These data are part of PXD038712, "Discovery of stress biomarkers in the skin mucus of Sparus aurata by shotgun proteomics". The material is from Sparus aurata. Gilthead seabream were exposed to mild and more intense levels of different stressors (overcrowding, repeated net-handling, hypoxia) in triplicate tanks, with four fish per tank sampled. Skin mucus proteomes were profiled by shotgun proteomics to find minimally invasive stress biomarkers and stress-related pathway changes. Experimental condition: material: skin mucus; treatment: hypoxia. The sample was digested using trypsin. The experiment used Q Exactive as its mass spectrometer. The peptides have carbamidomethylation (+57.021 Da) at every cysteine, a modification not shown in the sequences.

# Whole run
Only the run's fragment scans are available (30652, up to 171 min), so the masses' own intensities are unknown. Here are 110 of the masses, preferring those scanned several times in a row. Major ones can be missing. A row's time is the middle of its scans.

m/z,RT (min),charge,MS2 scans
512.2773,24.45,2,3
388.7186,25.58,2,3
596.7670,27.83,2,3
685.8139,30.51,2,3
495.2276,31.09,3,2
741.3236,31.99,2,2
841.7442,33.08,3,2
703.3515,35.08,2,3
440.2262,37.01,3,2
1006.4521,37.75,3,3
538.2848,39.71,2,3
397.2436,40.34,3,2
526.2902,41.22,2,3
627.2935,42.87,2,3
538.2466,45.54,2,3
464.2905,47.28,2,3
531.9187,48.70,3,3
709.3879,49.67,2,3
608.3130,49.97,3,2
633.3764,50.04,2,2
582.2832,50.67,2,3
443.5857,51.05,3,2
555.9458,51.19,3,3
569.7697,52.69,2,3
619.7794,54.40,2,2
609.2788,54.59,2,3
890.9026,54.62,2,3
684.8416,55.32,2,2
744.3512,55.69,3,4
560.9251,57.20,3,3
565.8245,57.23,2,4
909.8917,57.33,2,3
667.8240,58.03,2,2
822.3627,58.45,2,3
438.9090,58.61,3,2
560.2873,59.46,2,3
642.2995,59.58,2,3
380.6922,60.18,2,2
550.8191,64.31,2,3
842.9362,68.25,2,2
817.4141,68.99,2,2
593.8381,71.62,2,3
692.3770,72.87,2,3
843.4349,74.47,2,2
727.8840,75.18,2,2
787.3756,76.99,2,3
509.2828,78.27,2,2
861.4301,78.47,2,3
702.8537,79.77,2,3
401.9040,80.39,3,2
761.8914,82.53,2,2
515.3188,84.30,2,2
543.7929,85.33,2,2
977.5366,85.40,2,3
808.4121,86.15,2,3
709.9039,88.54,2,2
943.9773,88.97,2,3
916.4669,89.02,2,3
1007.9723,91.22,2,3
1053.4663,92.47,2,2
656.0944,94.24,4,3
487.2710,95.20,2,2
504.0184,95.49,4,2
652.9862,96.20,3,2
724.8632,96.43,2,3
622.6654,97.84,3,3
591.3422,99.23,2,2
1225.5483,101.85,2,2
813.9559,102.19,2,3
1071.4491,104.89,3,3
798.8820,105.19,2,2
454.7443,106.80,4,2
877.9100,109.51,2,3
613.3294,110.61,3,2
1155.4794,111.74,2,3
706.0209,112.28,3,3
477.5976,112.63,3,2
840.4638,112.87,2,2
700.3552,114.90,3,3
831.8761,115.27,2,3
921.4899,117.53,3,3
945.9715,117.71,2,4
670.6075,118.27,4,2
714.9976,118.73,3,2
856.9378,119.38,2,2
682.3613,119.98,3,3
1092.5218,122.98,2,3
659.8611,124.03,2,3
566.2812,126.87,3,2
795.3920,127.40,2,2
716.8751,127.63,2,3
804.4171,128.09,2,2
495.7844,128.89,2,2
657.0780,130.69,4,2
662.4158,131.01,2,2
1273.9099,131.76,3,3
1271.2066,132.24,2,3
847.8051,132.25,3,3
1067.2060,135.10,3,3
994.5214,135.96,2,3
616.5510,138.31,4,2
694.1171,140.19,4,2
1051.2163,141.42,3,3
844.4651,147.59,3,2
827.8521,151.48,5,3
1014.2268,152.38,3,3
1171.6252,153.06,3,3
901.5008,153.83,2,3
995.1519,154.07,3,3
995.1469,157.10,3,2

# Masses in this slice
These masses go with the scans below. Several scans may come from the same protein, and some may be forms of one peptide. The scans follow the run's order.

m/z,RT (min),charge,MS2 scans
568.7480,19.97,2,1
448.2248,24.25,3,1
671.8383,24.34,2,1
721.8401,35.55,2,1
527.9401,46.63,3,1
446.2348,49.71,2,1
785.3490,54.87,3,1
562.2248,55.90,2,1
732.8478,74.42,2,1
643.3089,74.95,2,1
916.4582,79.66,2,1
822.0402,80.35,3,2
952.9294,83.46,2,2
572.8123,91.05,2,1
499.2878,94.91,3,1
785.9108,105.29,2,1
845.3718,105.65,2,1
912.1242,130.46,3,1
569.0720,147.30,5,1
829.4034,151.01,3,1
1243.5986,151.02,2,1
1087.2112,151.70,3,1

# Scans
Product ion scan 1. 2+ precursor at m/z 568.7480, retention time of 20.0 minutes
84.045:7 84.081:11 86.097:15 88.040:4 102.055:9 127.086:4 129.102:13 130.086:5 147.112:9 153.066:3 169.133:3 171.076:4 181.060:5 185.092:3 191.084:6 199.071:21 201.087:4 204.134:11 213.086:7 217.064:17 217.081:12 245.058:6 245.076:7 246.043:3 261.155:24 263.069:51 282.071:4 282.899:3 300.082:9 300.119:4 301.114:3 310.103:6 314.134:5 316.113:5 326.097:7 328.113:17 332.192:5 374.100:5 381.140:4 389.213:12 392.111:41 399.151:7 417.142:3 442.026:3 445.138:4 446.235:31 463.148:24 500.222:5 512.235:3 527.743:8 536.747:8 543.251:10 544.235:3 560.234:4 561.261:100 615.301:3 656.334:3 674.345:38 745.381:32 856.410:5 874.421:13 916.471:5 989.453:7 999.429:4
Annotation: 147.112 = y1 +K, 204.134 = y2 +G, 261.155 = y3 +G, 989.453 = y11, 560.234 = b5, 129.102 = y1-H2O, 130.086 = y1-NH3, 171.076 = b2-CH4SO, 217.064 = b2-H2O, 536.747 = p-CH4SO^2+, 84.045 = imm. E-H2O, 84.081 = imm. K-NH3, 88.040 = imm. D, 102.055 = imm. E
Top hit: M[Oxidation]SPVESGGDGGK [highly likely]
Protein: BBSome complex member BBS1 (BBS1, A0A671X216)

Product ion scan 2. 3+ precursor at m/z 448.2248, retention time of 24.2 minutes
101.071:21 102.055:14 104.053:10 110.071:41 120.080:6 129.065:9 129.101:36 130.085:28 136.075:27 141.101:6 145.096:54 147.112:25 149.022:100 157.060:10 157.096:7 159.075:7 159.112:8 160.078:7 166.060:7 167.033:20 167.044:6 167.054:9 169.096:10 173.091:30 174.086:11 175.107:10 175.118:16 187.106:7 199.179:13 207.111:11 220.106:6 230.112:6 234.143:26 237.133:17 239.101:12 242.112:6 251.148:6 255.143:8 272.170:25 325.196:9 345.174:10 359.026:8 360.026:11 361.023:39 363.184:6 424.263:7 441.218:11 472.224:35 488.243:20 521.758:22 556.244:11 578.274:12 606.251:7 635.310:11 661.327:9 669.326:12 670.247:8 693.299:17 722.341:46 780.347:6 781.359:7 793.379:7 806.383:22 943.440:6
Annotation: 147.112 = y1 +K, 234.143 = y2 +S, 363.184 = y3 +E, 578.274 = y5 +SQ, 693.299 = y6 +D, 806.383 = y7 +L, 943.440 = y8 +H, 472.224 = y8^2+, 521.758 = y9^2+ +V, 129.101 = y1-H2O, 130.085 = y1-NH3, 345.174 = y3-H2O, 173.091 = y3-H2O^2+, 174.086 = a2, 101.071 = imm. Q, 102.055 = imm. E, 110.071 = imm. H
Top hit: NSVVHLDSQESK [almost certain]
Protein: Nipsnap homolog 3A (C. elegans) (NIPSNAP3B, A0A671TW62)

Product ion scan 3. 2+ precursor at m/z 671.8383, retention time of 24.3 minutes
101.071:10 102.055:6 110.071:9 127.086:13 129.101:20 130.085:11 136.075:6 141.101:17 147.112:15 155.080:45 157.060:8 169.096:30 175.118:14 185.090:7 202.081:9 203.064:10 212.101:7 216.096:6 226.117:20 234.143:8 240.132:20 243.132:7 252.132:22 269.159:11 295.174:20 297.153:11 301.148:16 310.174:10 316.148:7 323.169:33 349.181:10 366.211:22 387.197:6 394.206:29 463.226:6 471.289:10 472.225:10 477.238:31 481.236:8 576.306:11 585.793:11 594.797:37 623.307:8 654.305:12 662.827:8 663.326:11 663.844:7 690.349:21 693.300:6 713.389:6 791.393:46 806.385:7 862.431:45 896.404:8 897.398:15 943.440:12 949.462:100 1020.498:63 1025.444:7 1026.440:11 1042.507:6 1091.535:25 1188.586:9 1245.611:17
Same neutral mass as scan 2, at another charge and at about the same time. The peaks in common include that scan's y1, y2, y6, y7, y8 and y8^2+.
Annotation: 147.112 = y1 +K, 234.143 = y2 +S, 693.300 = y6, 806.385 = y7 +L, 943.440 = y8 +H, 472.225 = y8^2+, 1042.507 = y9 +V, 202.081 = b2 +NS, 301.148 = b3 +V, 129.101 = y1-H2O, 130.085 = y1-NH3, 662.827 = p-H2O^2+, 101.071 = imm. Q, 102.055 = imm. E, 110.071 = imm. H, 663.326 = p-H2O^2+ isotope
Top hit: NSVVHLDSQESK [highly likely]
Protein: Nipsnap homolog 3A (C. elegans) (NIPSNAP3B, A0A671TW62)
Probably co-isolated: SDIENQSQEYK/2 at m/z 670.80, with 203.064 = b2, 310.174 = y2, 316.148 = b3, 654.305 = y5, 896.404 = y7, 1025.444 = y8

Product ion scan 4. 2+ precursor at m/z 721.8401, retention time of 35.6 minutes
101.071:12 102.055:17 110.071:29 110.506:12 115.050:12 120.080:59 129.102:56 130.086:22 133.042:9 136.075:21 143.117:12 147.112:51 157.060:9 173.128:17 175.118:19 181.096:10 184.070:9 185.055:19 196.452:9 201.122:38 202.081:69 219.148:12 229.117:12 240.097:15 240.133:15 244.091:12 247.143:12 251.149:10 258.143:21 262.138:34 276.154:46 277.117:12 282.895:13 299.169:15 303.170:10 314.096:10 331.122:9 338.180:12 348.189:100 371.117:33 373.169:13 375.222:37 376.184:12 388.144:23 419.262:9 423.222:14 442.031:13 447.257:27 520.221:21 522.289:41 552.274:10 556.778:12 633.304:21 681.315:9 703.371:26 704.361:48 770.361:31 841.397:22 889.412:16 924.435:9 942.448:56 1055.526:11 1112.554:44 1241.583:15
Annotation: 147.112 = y1 +K, 262.138 = y2 +D, 520.221 = y4 +EE, 633.304 = y5 +L, 770.361 = y6 +H, 841.397 = y7 +A, 942.448 = y8 +T, 1055.526 = y9 +I, 1112.554 = y10 +G, 556.778 = y10^2+, 1241.583 = y11 +E, 202.081 = b2 +SN, 331.122 = b3 +E, 388.144 = b4 +G, 129.102 = y1-H2O, 130.086 = y1-NH3, 373.169 = y3-H2O, 924.435 = y8-H2O, 184.070 = b2-H2O, 185.055 = b2-NH3, 314.096 = b3-NH3, 371.117 = b4-NH3, 102.055 = imm. E, 110.071 = imm. H
Top hit: SNEGITAHLEEDK [almost certain]
Protein: Importin 4 (IPO4, A0A671VLU9)

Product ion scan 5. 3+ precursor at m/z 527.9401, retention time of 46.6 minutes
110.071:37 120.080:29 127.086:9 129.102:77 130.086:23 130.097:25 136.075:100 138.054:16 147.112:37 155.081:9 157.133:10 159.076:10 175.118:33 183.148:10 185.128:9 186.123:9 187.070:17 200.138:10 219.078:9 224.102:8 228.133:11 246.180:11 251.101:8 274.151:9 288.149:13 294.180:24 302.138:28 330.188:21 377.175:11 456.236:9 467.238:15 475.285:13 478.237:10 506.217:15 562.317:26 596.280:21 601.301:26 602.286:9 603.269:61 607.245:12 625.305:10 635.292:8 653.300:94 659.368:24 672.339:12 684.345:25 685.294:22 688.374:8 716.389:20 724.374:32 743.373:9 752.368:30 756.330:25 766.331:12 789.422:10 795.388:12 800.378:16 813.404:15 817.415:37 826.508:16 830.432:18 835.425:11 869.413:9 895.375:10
Annotation: 147.112 = y1 +K, 246.180 = y2 +V, 475.285 = y4 +TQ, 562.317 = y5 +S, 659.368 = y6 +P, 330.188 = y6^2+, 716.389 = y7 +G, 830.432 = y8 +N, 467.238 = b3 +RFY, 596.280 = b4 +E, 653.300 = b5 +G, 752.368 = b6 +V, 129.102 = y1-H2O, 130.086 = y1-NH3, 813.404 = y8-NH3, 635.292 = b5-H2O, 625.305 = a5, 724.374 = a6, 120.080 = imm. F, 136.075 = imm. Y
Top hit: RFYEGVNGPSTQVK [almost certain]
Protein: Eukaryotic translation elongation factor 1 delta a (guanine nucleotide exchange protein) (eef1da, A0A671VK19)

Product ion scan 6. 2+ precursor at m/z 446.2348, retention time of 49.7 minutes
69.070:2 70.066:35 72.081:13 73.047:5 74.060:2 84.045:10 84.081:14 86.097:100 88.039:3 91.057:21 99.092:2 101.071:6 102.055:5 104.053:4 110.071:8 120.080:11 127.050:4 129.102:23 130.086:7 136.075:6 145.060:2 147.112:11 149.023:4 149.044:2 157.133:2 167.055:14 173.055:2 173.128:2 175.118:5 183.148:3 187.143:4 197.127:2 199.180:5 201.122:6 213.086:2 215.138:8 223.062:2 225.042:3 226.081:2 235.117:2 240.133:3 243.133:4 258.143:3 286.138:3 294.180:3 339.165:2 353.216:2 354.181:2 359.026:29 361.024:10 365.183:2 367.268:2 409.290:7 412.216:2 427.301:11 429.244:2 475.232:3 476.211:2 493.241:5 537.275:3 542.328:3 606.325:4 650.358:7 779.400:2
Annotation: 147.112 = y1 +K, 365.183 = y3 +M[Oxidation]A, 493.241 = y4 +Q, 606.325 = y5 +I, 173.055 = b2 +GD, 286.138 = b3 +L, 129.102 = y1-H2O, 130.086 = y1-NH3, 201.122 = y2-NH3, 429.244 = y4-CH4SO, 475.232 = y4-H2O, 476.211 = y4-NH3, 542.328 = y5-CH4SO, 145.060 = a2, 258.143 = a3, 84.045 = imm. Q-NH3, 84.081 = imm. K-NH3, 86.097 = imm. L/I, 88.039 = imm. D, 101.071 = imm. Q, 104.053 = imm. M
Top hit: GDLIQM[Oxidation]AK [almost certain]
Protein: 14-3-3 domain-containing protein (ywhaq, A0A671YNB7)

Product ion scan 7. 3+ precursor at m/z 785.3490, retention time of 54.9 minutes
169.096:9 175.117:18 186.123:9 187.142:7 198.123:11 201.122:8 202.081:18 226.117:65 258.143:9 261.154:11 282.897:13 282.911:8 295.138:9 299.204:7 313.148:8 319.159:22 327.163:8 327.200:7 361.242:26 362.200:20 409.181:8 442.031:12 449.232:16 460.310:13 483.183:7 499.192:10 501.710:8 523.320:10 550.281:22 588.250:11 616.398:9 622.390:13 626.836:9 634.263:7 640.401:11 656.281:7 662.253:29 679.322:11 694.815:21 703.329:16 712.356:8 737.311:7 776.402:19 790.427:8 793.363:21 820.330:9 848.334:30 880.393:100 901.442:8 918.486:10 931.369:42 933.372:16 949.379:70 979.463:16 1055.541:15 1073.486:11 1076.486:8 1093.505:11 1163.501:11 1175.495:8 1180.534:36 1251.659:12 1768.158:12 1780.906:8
Annotation: 261.154 = y2 +NK, 362.200 = y3 +T, 449.232 = y4 +S, 550.281 = y5 +T, 679.322 = y6 +E, 793.363 = y7 +N, 880.393 = y8 +S, 979.463 = y9 +V, 1093.505 = y10 +N, 1180.534 = y11 +S, 703.329 = y13^2+ +PQ, 499.192 = b4, 662.253 = b5 +Y, 848.334 = b6 +W, 949.379 = b7 +T, 1076.486 = y10-NH3, 1163.501 = y11-NH3, 694.815 = y13-NH3^2+, 931.369 = b7-H2O, 634.263 = a5, 198.123 = int. PQ-CO, 202.081 = int. SN, 226.117 = int. PQ, 295.138 = int. PQS-H2O, 313.148 = int. PQS, 327.163 = int. TPQ, 588.250 = int. HYWT
Top hit: MTEHYWTPQSNVSNETSTNK [almost certain]
Protein: Ubiquitin carboxyl-terminal hydrolase 24 (usp24, A0A671UTA1)
Probably co-isolated: KADSLHQSLSALGDK/2 at m/z 785.42, with 319.159 = y3, 790.427 = y8, 918.486 = y9, 1055.541 = y10, 1251.659 = b12

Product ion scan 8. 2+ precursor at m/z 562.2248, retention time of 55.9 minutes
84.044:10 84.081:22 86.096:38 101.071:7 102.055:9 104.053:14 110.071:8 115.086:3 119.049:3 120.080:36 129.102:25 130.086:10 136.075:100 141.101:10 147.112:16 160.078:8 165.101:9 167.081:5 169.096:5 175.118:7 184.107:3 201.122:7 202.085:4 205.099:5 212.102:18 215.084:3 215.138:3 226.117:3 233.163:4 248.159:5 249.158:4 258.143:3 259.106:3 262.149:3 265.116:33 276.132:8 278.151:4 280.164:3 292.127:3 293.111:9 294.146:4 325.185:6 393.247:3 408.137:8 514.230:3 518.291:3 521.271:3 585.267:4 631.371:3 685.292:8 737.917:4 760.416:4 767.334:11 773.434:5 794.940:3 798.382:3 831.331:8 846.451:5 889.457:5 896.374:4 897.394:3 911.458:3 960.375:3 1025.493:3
Annotation: 147.112 = y1 +K, 294.146 = y2 +M[Oxidation], 514.230 = y4 +GY, 585.267 = y5 +A, 831.331 = y7 +DM, 960.375 = y8 +E, 293.111 = b2 +YE, 408.137 = b3 +D, 129.102 = y1-H2O, 130.086 = y1-NH3, 521.271 = y5-CH4SO, 767.334 = y7-CH4SO, 896.374 = y8-CH4SO, 265.116 = a2, 292.127 = int. AGY, 84.044 = imm. E-H2O, 84.081 = imm. K-NH3, 102.055 = imm. E, 104.053 = imm. M, 136.075 = imm. Y
Top hit: YEDMAGYM[Oxidation]K [almost certain]
Protein: 14-3-3 domain-containing protein (ywhaq, A0A671YNB7)

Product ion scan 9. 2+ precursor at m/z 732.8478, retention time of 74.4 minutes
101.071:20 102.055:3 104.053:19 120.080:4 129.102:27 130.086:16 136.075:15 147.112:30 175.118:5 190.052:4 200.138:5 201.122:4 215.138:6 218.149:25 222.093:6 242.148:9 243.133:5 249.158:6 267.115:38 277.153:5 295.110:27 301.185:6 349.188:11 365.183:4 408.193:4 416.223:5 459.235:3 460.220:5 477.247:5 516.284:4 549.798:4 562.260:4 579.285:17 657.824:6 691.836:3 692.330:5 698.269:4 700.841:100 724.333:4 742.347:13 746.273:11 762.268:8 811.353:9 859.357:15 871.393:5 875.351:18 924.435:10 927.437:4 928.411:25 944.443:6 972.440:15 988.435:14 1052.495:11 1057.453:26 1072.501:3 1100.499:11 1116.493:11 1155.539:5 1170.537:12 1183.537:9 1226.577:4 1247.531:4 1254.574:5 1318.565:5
Annotation: 147.112 = y1 +K, 218.149 = y2 +A, 349.188 = y3 +M, 477.247 = y4 +Q, 516.284 = y9^2+, 190.052 = b1 +[Acetyl]-M[Oxidation], 762.268 = b6, 875.351 = b7 +L, 988.435 = b8 +I, 1116.493 = b9 +Q, 1247.531 = b10 +M, 1318.565 = b11 +A, 129.102 = y1-H2O, 130.086 = y1-NH3, 200.138 = y2-H2O, 201.122 = y2-NH3, 459.235 = y4-H2O, 460.220 = y4-NH3, 698.269 = b6-CH4SO, 811.353 = b7-CH4SO, 924.435 = b8-CH4SO, 1052.495 = b9-CH4SO, 1183.537 = b10-CH4SO, 1254.574 = b11-CH4SO, 700.841 = p-CH4SO^2+, 724.333 = p-NH3^2+, 101.071 = imm. Q, 102.055 = imm. E, 104.053 = imm. M
Top hit: [Acetyl]-M[Oxidation]EDRGDLIQMAK [almost certain]
Protein: 14-3-3 domain-containing protein (ywhaq, A0A671YNB7)

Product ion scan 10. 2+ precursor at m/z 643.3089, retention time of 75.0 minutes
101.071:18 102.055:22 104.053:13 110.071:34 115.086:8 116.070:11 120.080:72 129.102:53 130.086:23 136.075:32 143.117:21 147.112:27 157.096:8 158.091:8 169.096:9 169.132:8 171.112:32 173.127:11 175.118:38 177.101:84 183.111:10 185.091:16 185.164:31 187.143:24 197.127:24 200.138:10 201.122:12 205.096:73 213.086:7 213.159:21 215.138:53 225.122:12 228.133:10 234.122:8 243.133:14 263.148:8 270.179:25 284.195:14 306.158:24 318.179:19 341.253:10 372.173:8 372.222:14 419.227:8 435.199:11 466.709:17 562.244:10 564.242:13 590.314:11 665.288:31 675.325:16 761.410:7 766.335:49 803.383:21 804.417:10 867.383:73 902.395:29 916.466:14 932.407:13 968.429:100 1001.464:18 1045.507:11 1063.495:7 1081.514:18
Annotation: 175.118 = y1 +R, 306.158 = y2 +M, 435.199 = y3 +E, 564.242 = y4 +E, 665.288 = y5 +T, 766.335 = y6 +T, 867.383 = y7 +T, 968.429 = y8 +T, 1081.514 = y9 +L, 205.096 = b2 +GF, 318.179 = b3 +L, 419.227 = b4 +T, 158.091 = y1-NH3, 1063.495 = y9-H2O, 177.101 = a2, 187.143 = int. LT-CO, 197.127 = int. LT-H2O, 215.138 = int. LT, 102.055 = imm. E, 104.053 = imm. M, 120.080 = imm. F
Top hit: GFLTTTTEEMR [almost certain]
Protein: Importin 4 (IPO4, A0A671VLU9)

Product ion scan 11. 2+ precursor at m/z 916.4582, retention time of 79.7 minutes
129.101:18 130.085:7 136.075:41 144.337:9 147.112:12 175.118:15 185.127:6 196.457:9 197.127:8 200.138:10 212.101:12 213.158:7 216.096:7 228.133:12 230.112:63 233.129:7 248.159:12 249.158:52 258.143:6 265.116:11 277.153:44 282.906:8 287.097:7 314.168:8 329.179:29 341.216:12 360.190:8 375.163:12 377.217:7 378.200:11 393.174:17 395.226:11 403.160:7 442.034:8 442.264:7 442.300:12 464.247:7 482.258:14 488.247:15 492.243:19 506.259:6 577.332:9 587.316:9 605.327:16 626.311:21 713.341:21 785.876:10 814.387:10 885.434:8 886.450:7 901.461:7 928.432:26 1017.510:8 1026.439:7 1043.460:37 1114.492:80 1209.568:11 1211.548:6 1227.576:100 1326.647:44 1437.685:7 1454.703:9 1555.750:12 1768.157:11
Annotation: 147.112 = y1 +K, 248.159 = y2 +T, 395.226 = y3 +F, 482.258 = y4 +S, 626.311 = y6 +GS, 713.341 = y7 +S, 814.387 = y8 +T, 928.432 = y9 +N, 1043.460 = y10 +D, 1114.492 = y11 +A, 1227.576 = y12 +L, 1326.647 = y13 +V, 1454.703 = y14 +Q, 1555.750 = y15 +T, 277.153 = b2 +IY, 378.200 = b3 +T, 506.259 = b4 +Q, 605.327 = b5 +V, 1437.685 = b14, 129.101 = y1-H2O, 130.085 = y1-NH3, 377.217 = y3-H2O, 464.247 = y4-H2O, 1026.439 = y10-NH3, 1209.568 = y12-H2O, 360.190 = b3-H2O, 488.247 = b4-H2O, 587.316 = b5-H2O, 249.158 = a2, 577.332 = a5, 185.127 = int. LA, 200.138 = int. QV-CO, 212.101 = int. TQ-H2O, 213.158 = int. VL, 216.096 = int. NT, 228.133 = int. QV, 230.112 = int. TQ, 265.116 = int. YT, 329.179 = int. TQV, 341.216 = int. QVL, 375.163 = int. YTQ-H2O, 393.174 = int. YTQ, 442.264 = int. TQVL, 492.243 = int. YTQV, 136.075 = imm. Y
Top hit: IYTQVLADNTSGSSFTK [almost certain]
Protein: Interferon-induced protein 44-like (LOC115574114, A0A671TXC7)

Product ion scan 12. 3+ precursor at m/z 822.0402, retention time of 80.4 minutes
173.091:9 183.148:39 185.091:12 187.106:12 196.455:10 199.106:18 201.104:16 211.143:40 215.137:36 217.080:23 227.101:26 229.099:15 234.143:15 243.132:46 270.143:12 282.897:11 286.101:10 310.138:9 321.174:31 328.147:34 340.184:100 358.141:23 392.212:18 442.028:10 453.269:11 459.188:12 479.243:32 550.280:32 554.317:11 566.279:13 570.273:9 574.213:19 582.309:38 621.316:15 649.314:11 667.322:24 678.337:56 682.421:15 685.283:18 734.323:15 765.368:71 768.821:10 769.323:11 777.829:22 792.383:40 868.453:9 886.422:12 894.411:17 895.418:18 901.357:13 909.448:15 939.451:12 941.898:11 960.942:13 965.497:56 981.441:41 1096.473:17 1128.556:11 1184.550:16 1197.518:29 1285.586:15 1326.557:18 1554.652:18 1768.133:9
Annotation: no assignments
Top hit: unassigned

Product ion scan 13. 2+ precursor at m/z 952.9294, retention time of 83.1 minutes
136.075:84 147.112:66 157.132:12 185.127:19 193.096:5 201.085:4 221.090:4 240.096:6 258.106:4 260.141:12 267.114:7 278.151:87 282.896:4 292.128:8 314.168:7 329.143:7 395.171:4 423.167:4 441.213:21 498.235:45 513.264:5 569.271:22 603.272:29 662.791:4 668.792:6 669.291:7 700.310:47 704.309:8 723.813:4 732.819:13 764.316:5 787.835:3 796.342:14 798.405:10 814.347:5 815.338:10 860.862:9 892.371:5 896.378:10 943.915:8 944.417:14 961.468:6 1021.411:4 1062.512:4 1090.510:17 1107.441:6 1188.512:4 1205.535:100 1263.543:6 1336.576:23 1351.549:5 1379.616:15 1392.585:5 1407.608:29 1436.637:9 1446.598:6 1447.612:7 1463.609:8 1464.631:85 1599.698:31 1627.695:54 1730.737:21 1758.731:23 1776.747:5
Annotation: 147.112 = y1 +K, 278.151 = y2 +M, 441.213 = y3 +Y, 498.235 = y4 +G, 569.271 = y5 +A, 700.310 = y6 +M, 815.338 = y7 +D, 1107.441 = y9 +YE, 1263.543 = y10 +R, 1392.585 = y11 +E, 1463.609 = y12 +A, 796.342 = y13^2+ +Q, 860.862 = y14^2+ +E, 896.378 = y15^2+ +A, 185.127 = b2 +LA, 314.168 = b3 +E, 513.264 = b5 +QA, 798.405 = b7 +ER, 961.468 = b8 +Y, 1090.510 = b9 +E, 1205.535 = b10 +D, 603.272 = b10^2+, 1336.576 = b11 +M, 668.792 = b11^2+, 1407.608 = b12 +A, 704.309 = b12^2+, 1464.631 = b13 +G, 732.819 = b13^2+, 1627.695 = b14 +Y, 814.347 = b14^2+, 1758.731 = b15 +M, 260.141 = y2-H2O, 1446.598 = y12-NH3, 787.835 = y13-NH3^2+, 1188.512 = b10-NH3, 1447.612 = b13-NH3, 723.813 = b13-H2O^2+, 157.132 = a2, 1062.512 = a9, 1379.616 = a12, 1436.637 = a13, 1599.698 = a14, 1730.737 = a15, 943.915 = p-H2O^2+, 944.417 = p-NH3^2+, 193.096 = int. GY-CO, 201.085 = int. AE, 221.090 = int. GY, 240.096 = int. EQ-H2O, 258.106 = int. EQ, 292.128 = int. AGY, 329.143 = int. AEQ, 423.167 = int. MAGY, 136.075 = imm. Y, 669.291 = b11^2+ isotope
Top hit: LAEQAERYEDMAGYMK [almost certain]
Protein: 14-3-3 domain-containing protein (ywhaq, A0A671YNB7)

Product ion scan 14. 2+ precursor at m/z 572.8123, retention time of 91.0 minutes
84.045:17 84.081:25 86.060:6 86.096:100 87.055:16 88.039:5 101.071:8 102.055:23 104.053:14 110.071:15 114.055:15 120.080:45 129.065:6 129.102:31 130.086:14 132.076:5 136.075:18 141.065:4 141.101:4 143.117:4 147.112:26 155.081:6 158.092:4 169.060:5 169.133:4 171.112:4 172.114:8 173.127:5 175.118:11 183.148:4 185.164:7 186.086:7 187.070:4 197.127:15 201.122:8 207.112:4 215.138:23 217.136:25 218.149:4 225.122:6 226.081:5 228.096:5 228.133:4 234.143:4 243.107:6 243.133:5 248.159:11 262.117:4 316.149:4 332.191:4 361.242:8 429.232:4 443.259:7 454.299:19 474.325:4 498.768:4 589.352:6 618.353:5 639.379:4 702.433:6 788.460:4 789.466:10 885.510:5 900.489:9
Annotation: 147.112 = y1 +K, 454.299 = y4 +PPL, 639.379 = y6 +NA, 900.489 = y8 +NF, 129.102 = y1-H2O, 130.086 = y1-NH3, 217.136 = a2, 84.081 = imm. K-NH3, 86.096 = imm. L/I, 87.055 = imm. N, 104.053 = imm. M, 120.080 = imm. F
Top hit: MLNFNAPPLK [about even]
Protein: Sec1 family domain-containing protein 1 (SCFD1, A0A671V9B9), if the peptide is right

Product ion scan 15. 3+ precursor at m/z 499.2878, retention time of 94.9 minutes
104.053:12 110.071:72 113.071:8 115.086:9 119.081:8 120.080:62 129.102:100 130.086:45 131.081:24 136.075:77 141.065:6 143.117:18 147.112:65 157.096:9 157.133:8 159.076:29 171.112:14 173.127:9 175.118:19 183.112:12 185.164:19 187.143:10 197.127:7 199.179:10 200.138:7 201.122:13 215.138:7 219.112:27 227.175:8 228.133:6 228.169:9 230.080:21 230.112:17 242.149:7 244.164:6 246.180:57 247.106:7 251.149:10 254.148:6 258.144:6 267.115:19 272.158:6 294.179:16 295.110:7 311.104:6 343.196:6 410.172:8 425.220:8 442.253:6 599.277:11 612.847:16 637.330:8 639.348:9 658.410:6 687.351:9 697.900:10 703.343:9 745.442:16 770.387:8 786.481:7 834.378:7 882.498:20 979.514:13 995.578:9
Annotation: 147.112 = y1 +K, 246.180 = y2 +V, 658.410 = y6, 745.442 = y7 +S, 882.498 = y8 +H, 995.578 = y9 +L, 612.847 = y11^2+ +TQ, 697.900 = y13^2+ +GL, 159.076 = b2 +TG, 272.158 = b3 +L, 129.102 = y1-H2O, 130.086 = y1-NH3, 228.169 = y2-H2O, 343.196 = y3-H2O, 141.065 = b2-H2O, 254.148 = b3-H2O, 131.081 = a2, 244.164 = a3, 110.071 = imm. H
Top hit: TGLTQLHSALLDVK [almost certain]
Protein: Exocyst complex component 3 (EXOC3, A0A671VMQ6)
Probably co-isolated: YM[Oxidation]VYMFK/2 at m/z 499.23, with 294.179 = y2, 311.104 = b2, 410.172 = b3, 425.220 = y3, 687.351 = y5, 834.378 = y6

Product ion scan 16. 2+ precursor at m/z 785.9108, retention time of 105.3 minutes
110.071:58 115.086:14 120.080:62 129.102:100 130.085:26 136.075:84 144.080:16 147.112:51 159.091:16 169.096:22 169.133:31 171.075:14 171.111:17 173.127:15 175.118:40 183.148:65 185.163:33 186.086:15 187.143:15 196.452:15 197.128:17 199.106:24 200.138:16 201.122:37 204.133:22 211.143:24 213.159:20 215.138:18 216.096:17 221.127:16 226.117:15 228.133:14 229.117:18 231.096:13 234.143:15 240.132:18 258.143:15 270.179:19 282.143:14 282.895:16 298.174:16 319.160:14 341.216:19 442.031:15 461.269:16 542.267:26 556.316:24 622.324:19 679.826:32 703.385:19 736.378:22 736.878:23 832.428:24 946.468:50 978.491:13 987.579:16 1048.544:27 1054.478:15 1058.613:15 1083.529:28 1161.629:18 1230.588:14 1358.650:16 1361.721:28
Annotation: 175.118 = y1 +R, 556.316 = y5, 703.385 = y6 +F, 832.428 = y7 +E, 946.468 = y8 +N, 1083.529 = y9 +H, 542.267 = y9^2+, 1230.588 = y10 +F, 1358.650 = y12 +GA, 679.826 = y12^2+, 213.159 = b2 +LV, 270.179 = b3 +G, 341.216 = b4 +A, 185.163 = a2, 228.133 = int. VGA, 110.071 = imm. H, 120.080 = imm. F
Top hit: LVGAFHNEFGPLNR [almost certain]
Protein: Nipsnap homolog 3A (C. elegans) (NIPSNAP3B, A0A671TW62)

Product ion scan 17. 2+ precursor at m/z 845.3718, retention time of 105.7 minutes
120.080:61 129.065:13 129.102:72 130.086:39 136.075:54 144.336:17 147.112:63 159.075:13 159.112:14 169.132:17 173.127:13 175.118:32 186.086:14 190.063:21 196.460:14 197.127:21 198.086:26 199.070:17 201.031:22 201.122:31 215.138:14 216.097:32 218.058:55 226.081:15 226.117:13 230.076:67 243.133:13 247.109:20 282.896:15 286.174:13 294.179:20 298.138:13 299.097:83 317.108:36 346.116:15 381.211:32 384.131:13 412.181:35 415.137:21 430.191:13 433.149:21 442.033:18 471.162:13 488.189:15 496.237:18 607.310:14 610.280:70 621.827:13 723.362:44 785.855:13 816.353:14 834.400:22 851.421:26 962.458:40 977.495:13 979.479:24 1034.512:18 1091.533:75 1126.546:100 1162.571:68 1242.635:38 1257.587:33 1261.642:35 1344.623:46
Annotation: 147.112 = y1 +K, 294.179 = y2 +F, 381.211 = y3 +S, 496.237 = y4 +D, 610.280 = y5 +N, 723.362 = y6 +I, 851.421 = y7 +Q, 979.479 = y8 +Q, 1126.546 = y9 +F, 1257.587 = y10 +M, 1344.623 = y11 +S, 218.058 = b2 +GC, 346.116 = b3 +Q, 433.149 = b4 +S, 129.102 = y1-H2O, 130.086 = y1-NH3, 834.400 = y7-NH3, 962.458 = y8-NH3, 415.137 = b4-H2O, 190.063 = a2, 198.086 = int. QS-H2O, 216.097 = int. QS, 120.080 = imm. F
Top hit: GCQSMFQQINDSFK [almost certain]
Protein: Enhancer of mRNA-decapping protein 4 (EDC4, A0A671V9L7)
Probably co-isolated: NDSIVAGGGAIEMELSK/2 at m/z 845.92, with 230.076 = b2, 317.108 = b3, 430.191 = b4, 607.310 = y5, 977.495 = y9, 1034.512 = y10, 1091.533 = y11, 1162.571 = y12, 1261.642 = y13

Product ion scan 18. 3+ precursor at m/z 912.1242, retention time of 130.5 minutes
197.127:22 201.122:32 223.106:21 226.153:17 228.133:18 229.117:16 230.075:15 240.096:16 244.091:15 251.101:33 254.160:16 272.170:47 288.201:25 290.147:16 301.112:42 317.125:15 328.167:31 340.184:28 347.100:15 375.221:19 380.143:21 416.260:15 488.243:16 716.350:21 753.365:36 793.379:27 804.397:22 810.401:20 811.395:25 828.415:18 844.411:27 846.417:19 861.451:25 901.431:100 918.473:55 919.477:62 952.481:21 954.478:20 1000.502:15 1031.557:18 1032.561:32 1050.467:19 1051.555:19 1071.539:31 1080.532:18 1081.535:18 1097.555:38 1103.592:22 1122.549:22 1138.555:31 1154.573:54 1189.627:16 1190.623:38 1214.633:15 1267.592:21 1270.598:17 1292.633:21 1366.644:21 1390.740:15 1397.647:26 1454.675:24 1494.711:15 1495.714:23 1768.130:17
Annotation: 272.170 = y2 +PR, 488.243 = y4 +SE, 716.350 = y6 +VE, 844.411 = y8 +GA, 901.431 = y9 +G, 1000.502 = y10 +V, 1097.555 = y11 +P, 1154.573 = y12 +G, 1397.647 = y15 +GAD, 1454.675 = y16 +G, 828.415 = b8, 254.160 = y2-H2O, 1080.532 = y11-NH3, 810.401 = b8-H2O, 811.395 = b8-NH3, 228.133 = int. LGG, 244.091 = int. GAD, 301.112 = int. GGAD, 340.184 = int. PLE, 1081.535 = y11-NH3 isotope
Top hit: TANNNSLLPLELGGADGPVGGAVESEPR [highly likely]
Protein: Enhancer of mRNA-decapping protein 4 (EDC4, A0A671V9L7)

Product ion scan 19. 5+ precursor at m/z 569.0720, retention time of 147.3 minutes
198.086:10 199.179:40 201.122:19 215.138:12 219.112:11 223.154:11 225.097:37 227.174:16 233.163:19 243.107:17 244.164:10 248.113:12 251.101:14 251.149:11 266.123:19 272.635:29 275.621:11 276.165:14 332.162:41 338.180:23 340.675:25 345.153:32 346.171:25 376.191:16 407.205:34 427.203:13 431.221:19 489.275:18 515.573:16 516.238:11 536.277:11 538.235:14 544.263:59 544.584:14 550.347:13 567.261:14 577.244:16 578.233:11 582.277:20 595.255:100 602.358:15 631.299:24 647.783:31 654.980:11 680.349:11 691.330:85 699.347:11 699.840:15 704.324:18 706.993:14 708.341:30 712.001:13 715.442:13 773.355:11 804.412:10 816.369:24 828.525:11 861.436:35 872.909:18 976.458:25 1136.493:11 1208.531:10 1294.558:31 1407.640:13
Annotation: 276.165 = y2 +TR, 407.205 = y3 +M, 544.263 = y4 +H, 272.635 = y4^2+, 691.330 = y5 +F, 346.171 = y5^2+, 804.412 = y6 +I, 861.436 = y7 +G, 431.221 = y7^2+, 976.458 = y8 +D, 1136.493 = y9 +C, 1294.558 = y11 +SA, 647.783 = y11^2+, 1407.640 = y12 +I, 704.324 = y12^2+, 515.573 = y13^3+ +H, 816.369 = y14^2+ +S, 544.584 = y14^3+, 872.909 = y15^2+ +L, 582.277 = y15^3+, 631.299 = y16^3+ +F, 654.980 = y17^3+ +A, 712.001 = y19^3+ +GN, 266.123 = b3 +GAH, 538.235 = b6 +SGQ, 595.255 = b7 +G, 708.341 = b8 +L, 248.113 = b3-H2O, 577.244 = b7-H2O, 578.233 = b7-NH3, 567.261 = a7, 201.122 = int. LS, 219.112 = int. AF, 223.154 = int. HI-CO, 225.097 = int. HS, 243.107 = int. GQG, 251.149 = int. HI, 338.180 = int. LSH
Top hit: GAHSGQGLGNAFLSHISACDGIFHMTR [almost certain]
Protein: Obg-like ATPase 1 (LOC115597645, A0A671YQK5)

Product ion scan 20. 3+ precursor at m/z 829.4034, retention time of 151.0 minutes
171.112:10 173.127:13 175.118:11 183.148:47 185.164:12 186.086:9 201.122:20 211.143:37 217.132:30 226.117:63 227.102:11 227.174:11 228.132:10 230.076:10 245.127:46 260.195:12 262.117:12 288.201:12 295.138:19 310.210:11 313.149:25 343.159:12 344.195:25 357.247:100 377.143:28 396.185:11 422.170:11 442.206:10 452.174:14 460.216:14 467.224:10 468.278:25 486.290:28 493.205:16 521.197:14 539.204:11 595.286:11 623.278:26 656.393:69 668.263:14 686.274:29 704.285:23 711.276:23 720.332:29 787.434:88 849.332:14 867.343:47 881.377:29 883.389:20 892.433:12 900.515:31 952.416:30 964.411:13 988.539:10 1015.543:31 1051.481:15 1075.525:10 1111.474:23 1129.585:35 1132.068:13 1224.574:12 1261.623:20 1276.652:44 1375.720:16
Annotation: 260.195 = y2 +IK, 357.247 = y3 +P, 486.290 = y4 +E, 656.393 = y6 +GL, 787.434 = y7 +M, 900.515 = y8 +I, 1015.543 = y9 +D, 1129.585 = y10 +N, 1276.652 = y11 +F, 1375.720 = y12 +V, 704.285 = b6, 867.343 = b7 +Y, 1111.474 = b9 +PF, 468.278 = y4-H2O, 452.174 = b4-H2O, 539.204 = b5-H2O, 686.274 = b6-H2O, 849.332 = b7-H2O, 171.112 = int. GL, 183.148 = int. PI-CO, 211.143 = int. PI, 217.132 = int. PF-CO, 226.117 = int. PQ, 227.102 = int. EP, 230.076 = int. ND, 245.127 = int. PF, 262.117 = int. FN, 295.138 = int. PQS-H2O, 313.149 = int. PQS, 343.159 = int. NDI, 344.195 = int. PFV, 377.143 = int. FND, 460.216 = int. PQSF, 623.278 = int. PQSFY, 720.332 = int. PQSFYP
Top hit: EDPQSFYPFVFNDIMGLEPIK [almost certain]
Protein: Interferon-induced protein 44-like (LOC115574114, A0A671TXC7)

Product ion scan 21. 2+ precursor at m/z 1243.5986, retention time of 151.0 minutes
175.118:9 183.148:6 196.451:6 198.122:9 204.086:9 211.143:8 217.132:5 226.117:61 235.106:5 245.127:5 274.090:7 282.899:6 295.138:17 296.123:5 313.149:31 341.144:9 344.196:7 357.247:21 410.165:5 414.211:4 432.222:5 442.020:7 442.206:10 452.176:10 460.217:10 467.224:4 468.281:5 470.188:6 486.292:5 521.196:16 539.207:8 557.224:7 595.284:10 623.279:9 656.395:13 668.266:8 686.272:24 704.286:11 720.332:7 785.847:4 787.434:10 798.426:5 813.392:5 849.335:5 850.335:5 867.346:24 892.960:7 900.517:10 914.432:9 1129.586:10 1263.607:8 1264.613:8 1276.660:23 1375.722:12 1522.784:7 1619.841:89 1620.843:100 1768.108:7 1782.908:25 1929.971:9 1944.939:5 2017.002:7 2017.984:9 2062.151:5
Same neutral mass as scan 20, in a different charge state and at about the same time. The peaks in common include that scan's y3, y4, y6, y7, y8, y10, y11 and y12.
Annotation: 357.247 = y3 +PIK, 486.292 = y4 +E, 656.395 = y6 +GL, 787.434 = y7 +M, 900.517 = y8 +I, 1129.586 = y10 +ND, 1276.660 = y11 +F, 1375.722 = y12 +V, 1522.784 = y13 +F, 1619.841 = y14 +P, 1782.908 = y15 +Y, 1929.971 = y16 +F, 2017.002 = y17 +S, 470.188 = b4, 704.286 = b6 +SF, 867.346 = b7 +Y, 468.281 = y4-H2O, 452.176 = b4-H2O, 539.207 = b5-H2O, 686.272 = b6-H2O, 849.335 = b7-H2O, 183.148 = int. PI-CO, 198.122 = int. PQ-CO, 211.143 = int. PI, 217.132 = int. PF-CO, 226.117 = int. PQ, 235.106 = int. SF, 245.127 = int. PF, 295.138 = int. PQS-H2O, 313.149 = int. PQS, 341.144 = int. DPQ, 344.196 = int. PFV, 460.217 = int. PQSF, 623.279 = int. PQSFY, 720.332 = int. PQSFYP, 850.335 = b7-H2O isotope, 1620.843 = y14 isotope
Top hit: EDPQSFYPFVFNDIMGLEPIK [almost certain]
Protein: Interferon-induced protein 44-like (LOC115574114, A0A671TXC7)

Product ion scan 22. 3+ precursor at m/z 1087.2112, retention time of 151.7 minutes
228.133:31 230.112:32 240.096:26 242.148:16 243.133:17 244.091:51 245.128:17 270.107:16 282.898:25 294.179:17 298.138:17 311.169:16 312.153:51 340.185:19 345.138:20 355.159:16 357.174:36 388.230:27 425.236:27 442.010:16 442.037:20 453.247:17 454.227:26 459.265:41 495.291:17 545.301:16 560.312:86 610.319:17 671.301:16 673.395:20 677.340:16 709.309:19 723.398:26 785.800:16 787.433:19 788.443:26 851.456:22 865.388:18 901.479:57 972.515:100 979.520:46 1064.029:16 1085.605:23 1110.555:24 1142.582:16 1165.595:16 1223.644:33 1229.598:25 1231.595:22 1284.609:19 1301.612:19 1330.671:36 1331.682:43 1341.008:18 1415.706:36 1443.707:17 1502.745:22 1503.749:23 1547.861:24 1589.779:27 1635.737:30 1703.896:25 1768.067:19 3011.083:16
Annotation: 388.230 = y3 +NVR, 459.265 = y4 +A, 560.312 = y5 +T, 673.395 = y6 +I, 787.433 = y7 +N, 901.479 = y8 +N, 972.515 = y9 +A, 1085.605 = y10 +L, 1415.706 = y13 +SDQ, 1502.745 = y14 +S, 1589.779 = y15 +S, 312.153 = b3 +DPV, 425.236 = b4 +I, 610.319 = b6 +GQ, 723.398 = b7 +L, 851.456 = b8 +Q, 979.520 = b9 +Q, 1110.555 = b10 +M, 1223.644 = b11 +I, 228.133 = int. NI, 242.148 = int. QL, 244.091 = int. DQ, 245.128 = int. MI, 357.174 = int. DQL, 495.291 = int. PVIGQ, 1503.749 = y14 isotope
Top hit: DPVIGQLQQMIDGFQSSSDQLANNITANVR [highly likely]
Protein: Enhancer of mRNA-decapping protein 4 (EDC4, A0A671V9L7)

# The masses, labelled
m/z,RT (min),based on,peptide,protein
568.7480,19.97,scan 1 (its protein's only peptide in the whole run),M[Oxidation]SPVESGGDGGK,BBS1 (rests on one peptide)
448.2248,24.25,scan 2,NSVVHLDSQESK,NIPSNAP3B
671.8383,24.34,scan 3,NSVVHLDSQESK,NIPSNAP3B
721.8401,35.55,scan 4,SNEGITAHLEEDK,IPO4
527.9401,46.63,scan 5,RFYEGVNGPSTQVK,eef1da
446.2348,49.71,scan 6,GDLIQM[Oxidation]AK,ywhaq
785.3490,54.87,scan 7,MTEHYWTPQSNVSNETSTNK,usp24
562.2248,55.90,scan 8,YEDMAGYM[Oxidation]K,ywhaq
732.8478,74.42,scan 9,[Acetyl]-M[Oxidation]EDRGDLIQMAK,ywhaq
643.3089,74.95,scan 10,GFLTTTTEEMR,IPO4
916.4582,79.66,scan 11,IYTQVLADNTSGSSFTK,Interferon-induced protein 44-like (A0A671TXC7)
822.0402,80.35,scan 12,unknown,-
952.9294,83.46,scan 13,LAEQAERYEDMAGYMK,ywhaq
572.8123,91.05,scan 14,MLNFNAPPLK (only a guess),"SCFD1, if the peptide is right"
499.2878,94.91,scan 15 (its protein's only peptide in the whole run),TGLTQLHSALLDVK,EXOC3 (rests on one peptide)
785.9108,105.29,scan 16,LVGAFHNEFGPLNR,NIPSNAP3B
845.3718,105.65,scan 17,GCQSMFQQINDSFK,EDC4
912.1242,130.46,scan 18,TANNNSLLPLELGGADGPVGGAVESEPR,EDC4
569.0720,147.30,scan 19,GAHSGQGLGNAFLSHISACDGIFHMTR,Obg-like ATPase 1 (A0A671YQK5)
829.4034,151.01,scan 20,EDPQSFYPFVFNDIMGLEPIK,Interferon-induced protein 44-like (A0A671TXC7)
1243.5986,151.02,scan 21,EDPQSFYPFVFNDIMGLEPIK,Interferon-induced protein 44-like (A0A671TXC7)
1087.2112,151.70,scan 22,DPVIGQLQQMIDGFQSSSDQLANNITANVR,EDC4

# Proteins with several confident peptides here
- Scans 2, 3 and 16: 2 peptides of Nipsnap homolog 3A (C. elegans) (NIPSNAP3B, A0A671TW62). These scans cover residues 183-196 and 228-239 of its 250 residues.
- Scans 4 and 10: 2 peptides of Importin 4 (IPO4, A0A671VLU9). These scans cover residues 543-553 and 634-646 of its 1108 residues.
- Scans 6, 8, 9 and 13: 4 peptides of 14-3-3 domain-containing protein (ywhaq, A0A671YNB7). These scans cover residues 1-28 of its 267 residues.
- Scans 11, 20 and 21: 2 peptides of Interferon-induced protein 44-like (LOC115574114, A0A671TXC7). These scans cover residues 55-71 and 81-101 of its 276 residues.
- Scans 17, 18 and 22: 3 peptides of Enhancer of mRNA-decapping protein 4 (EDC4, A0A671V9L7). These scans cover residues 771-798, 1124-1137 and 1163-1192 of its 1393 residues.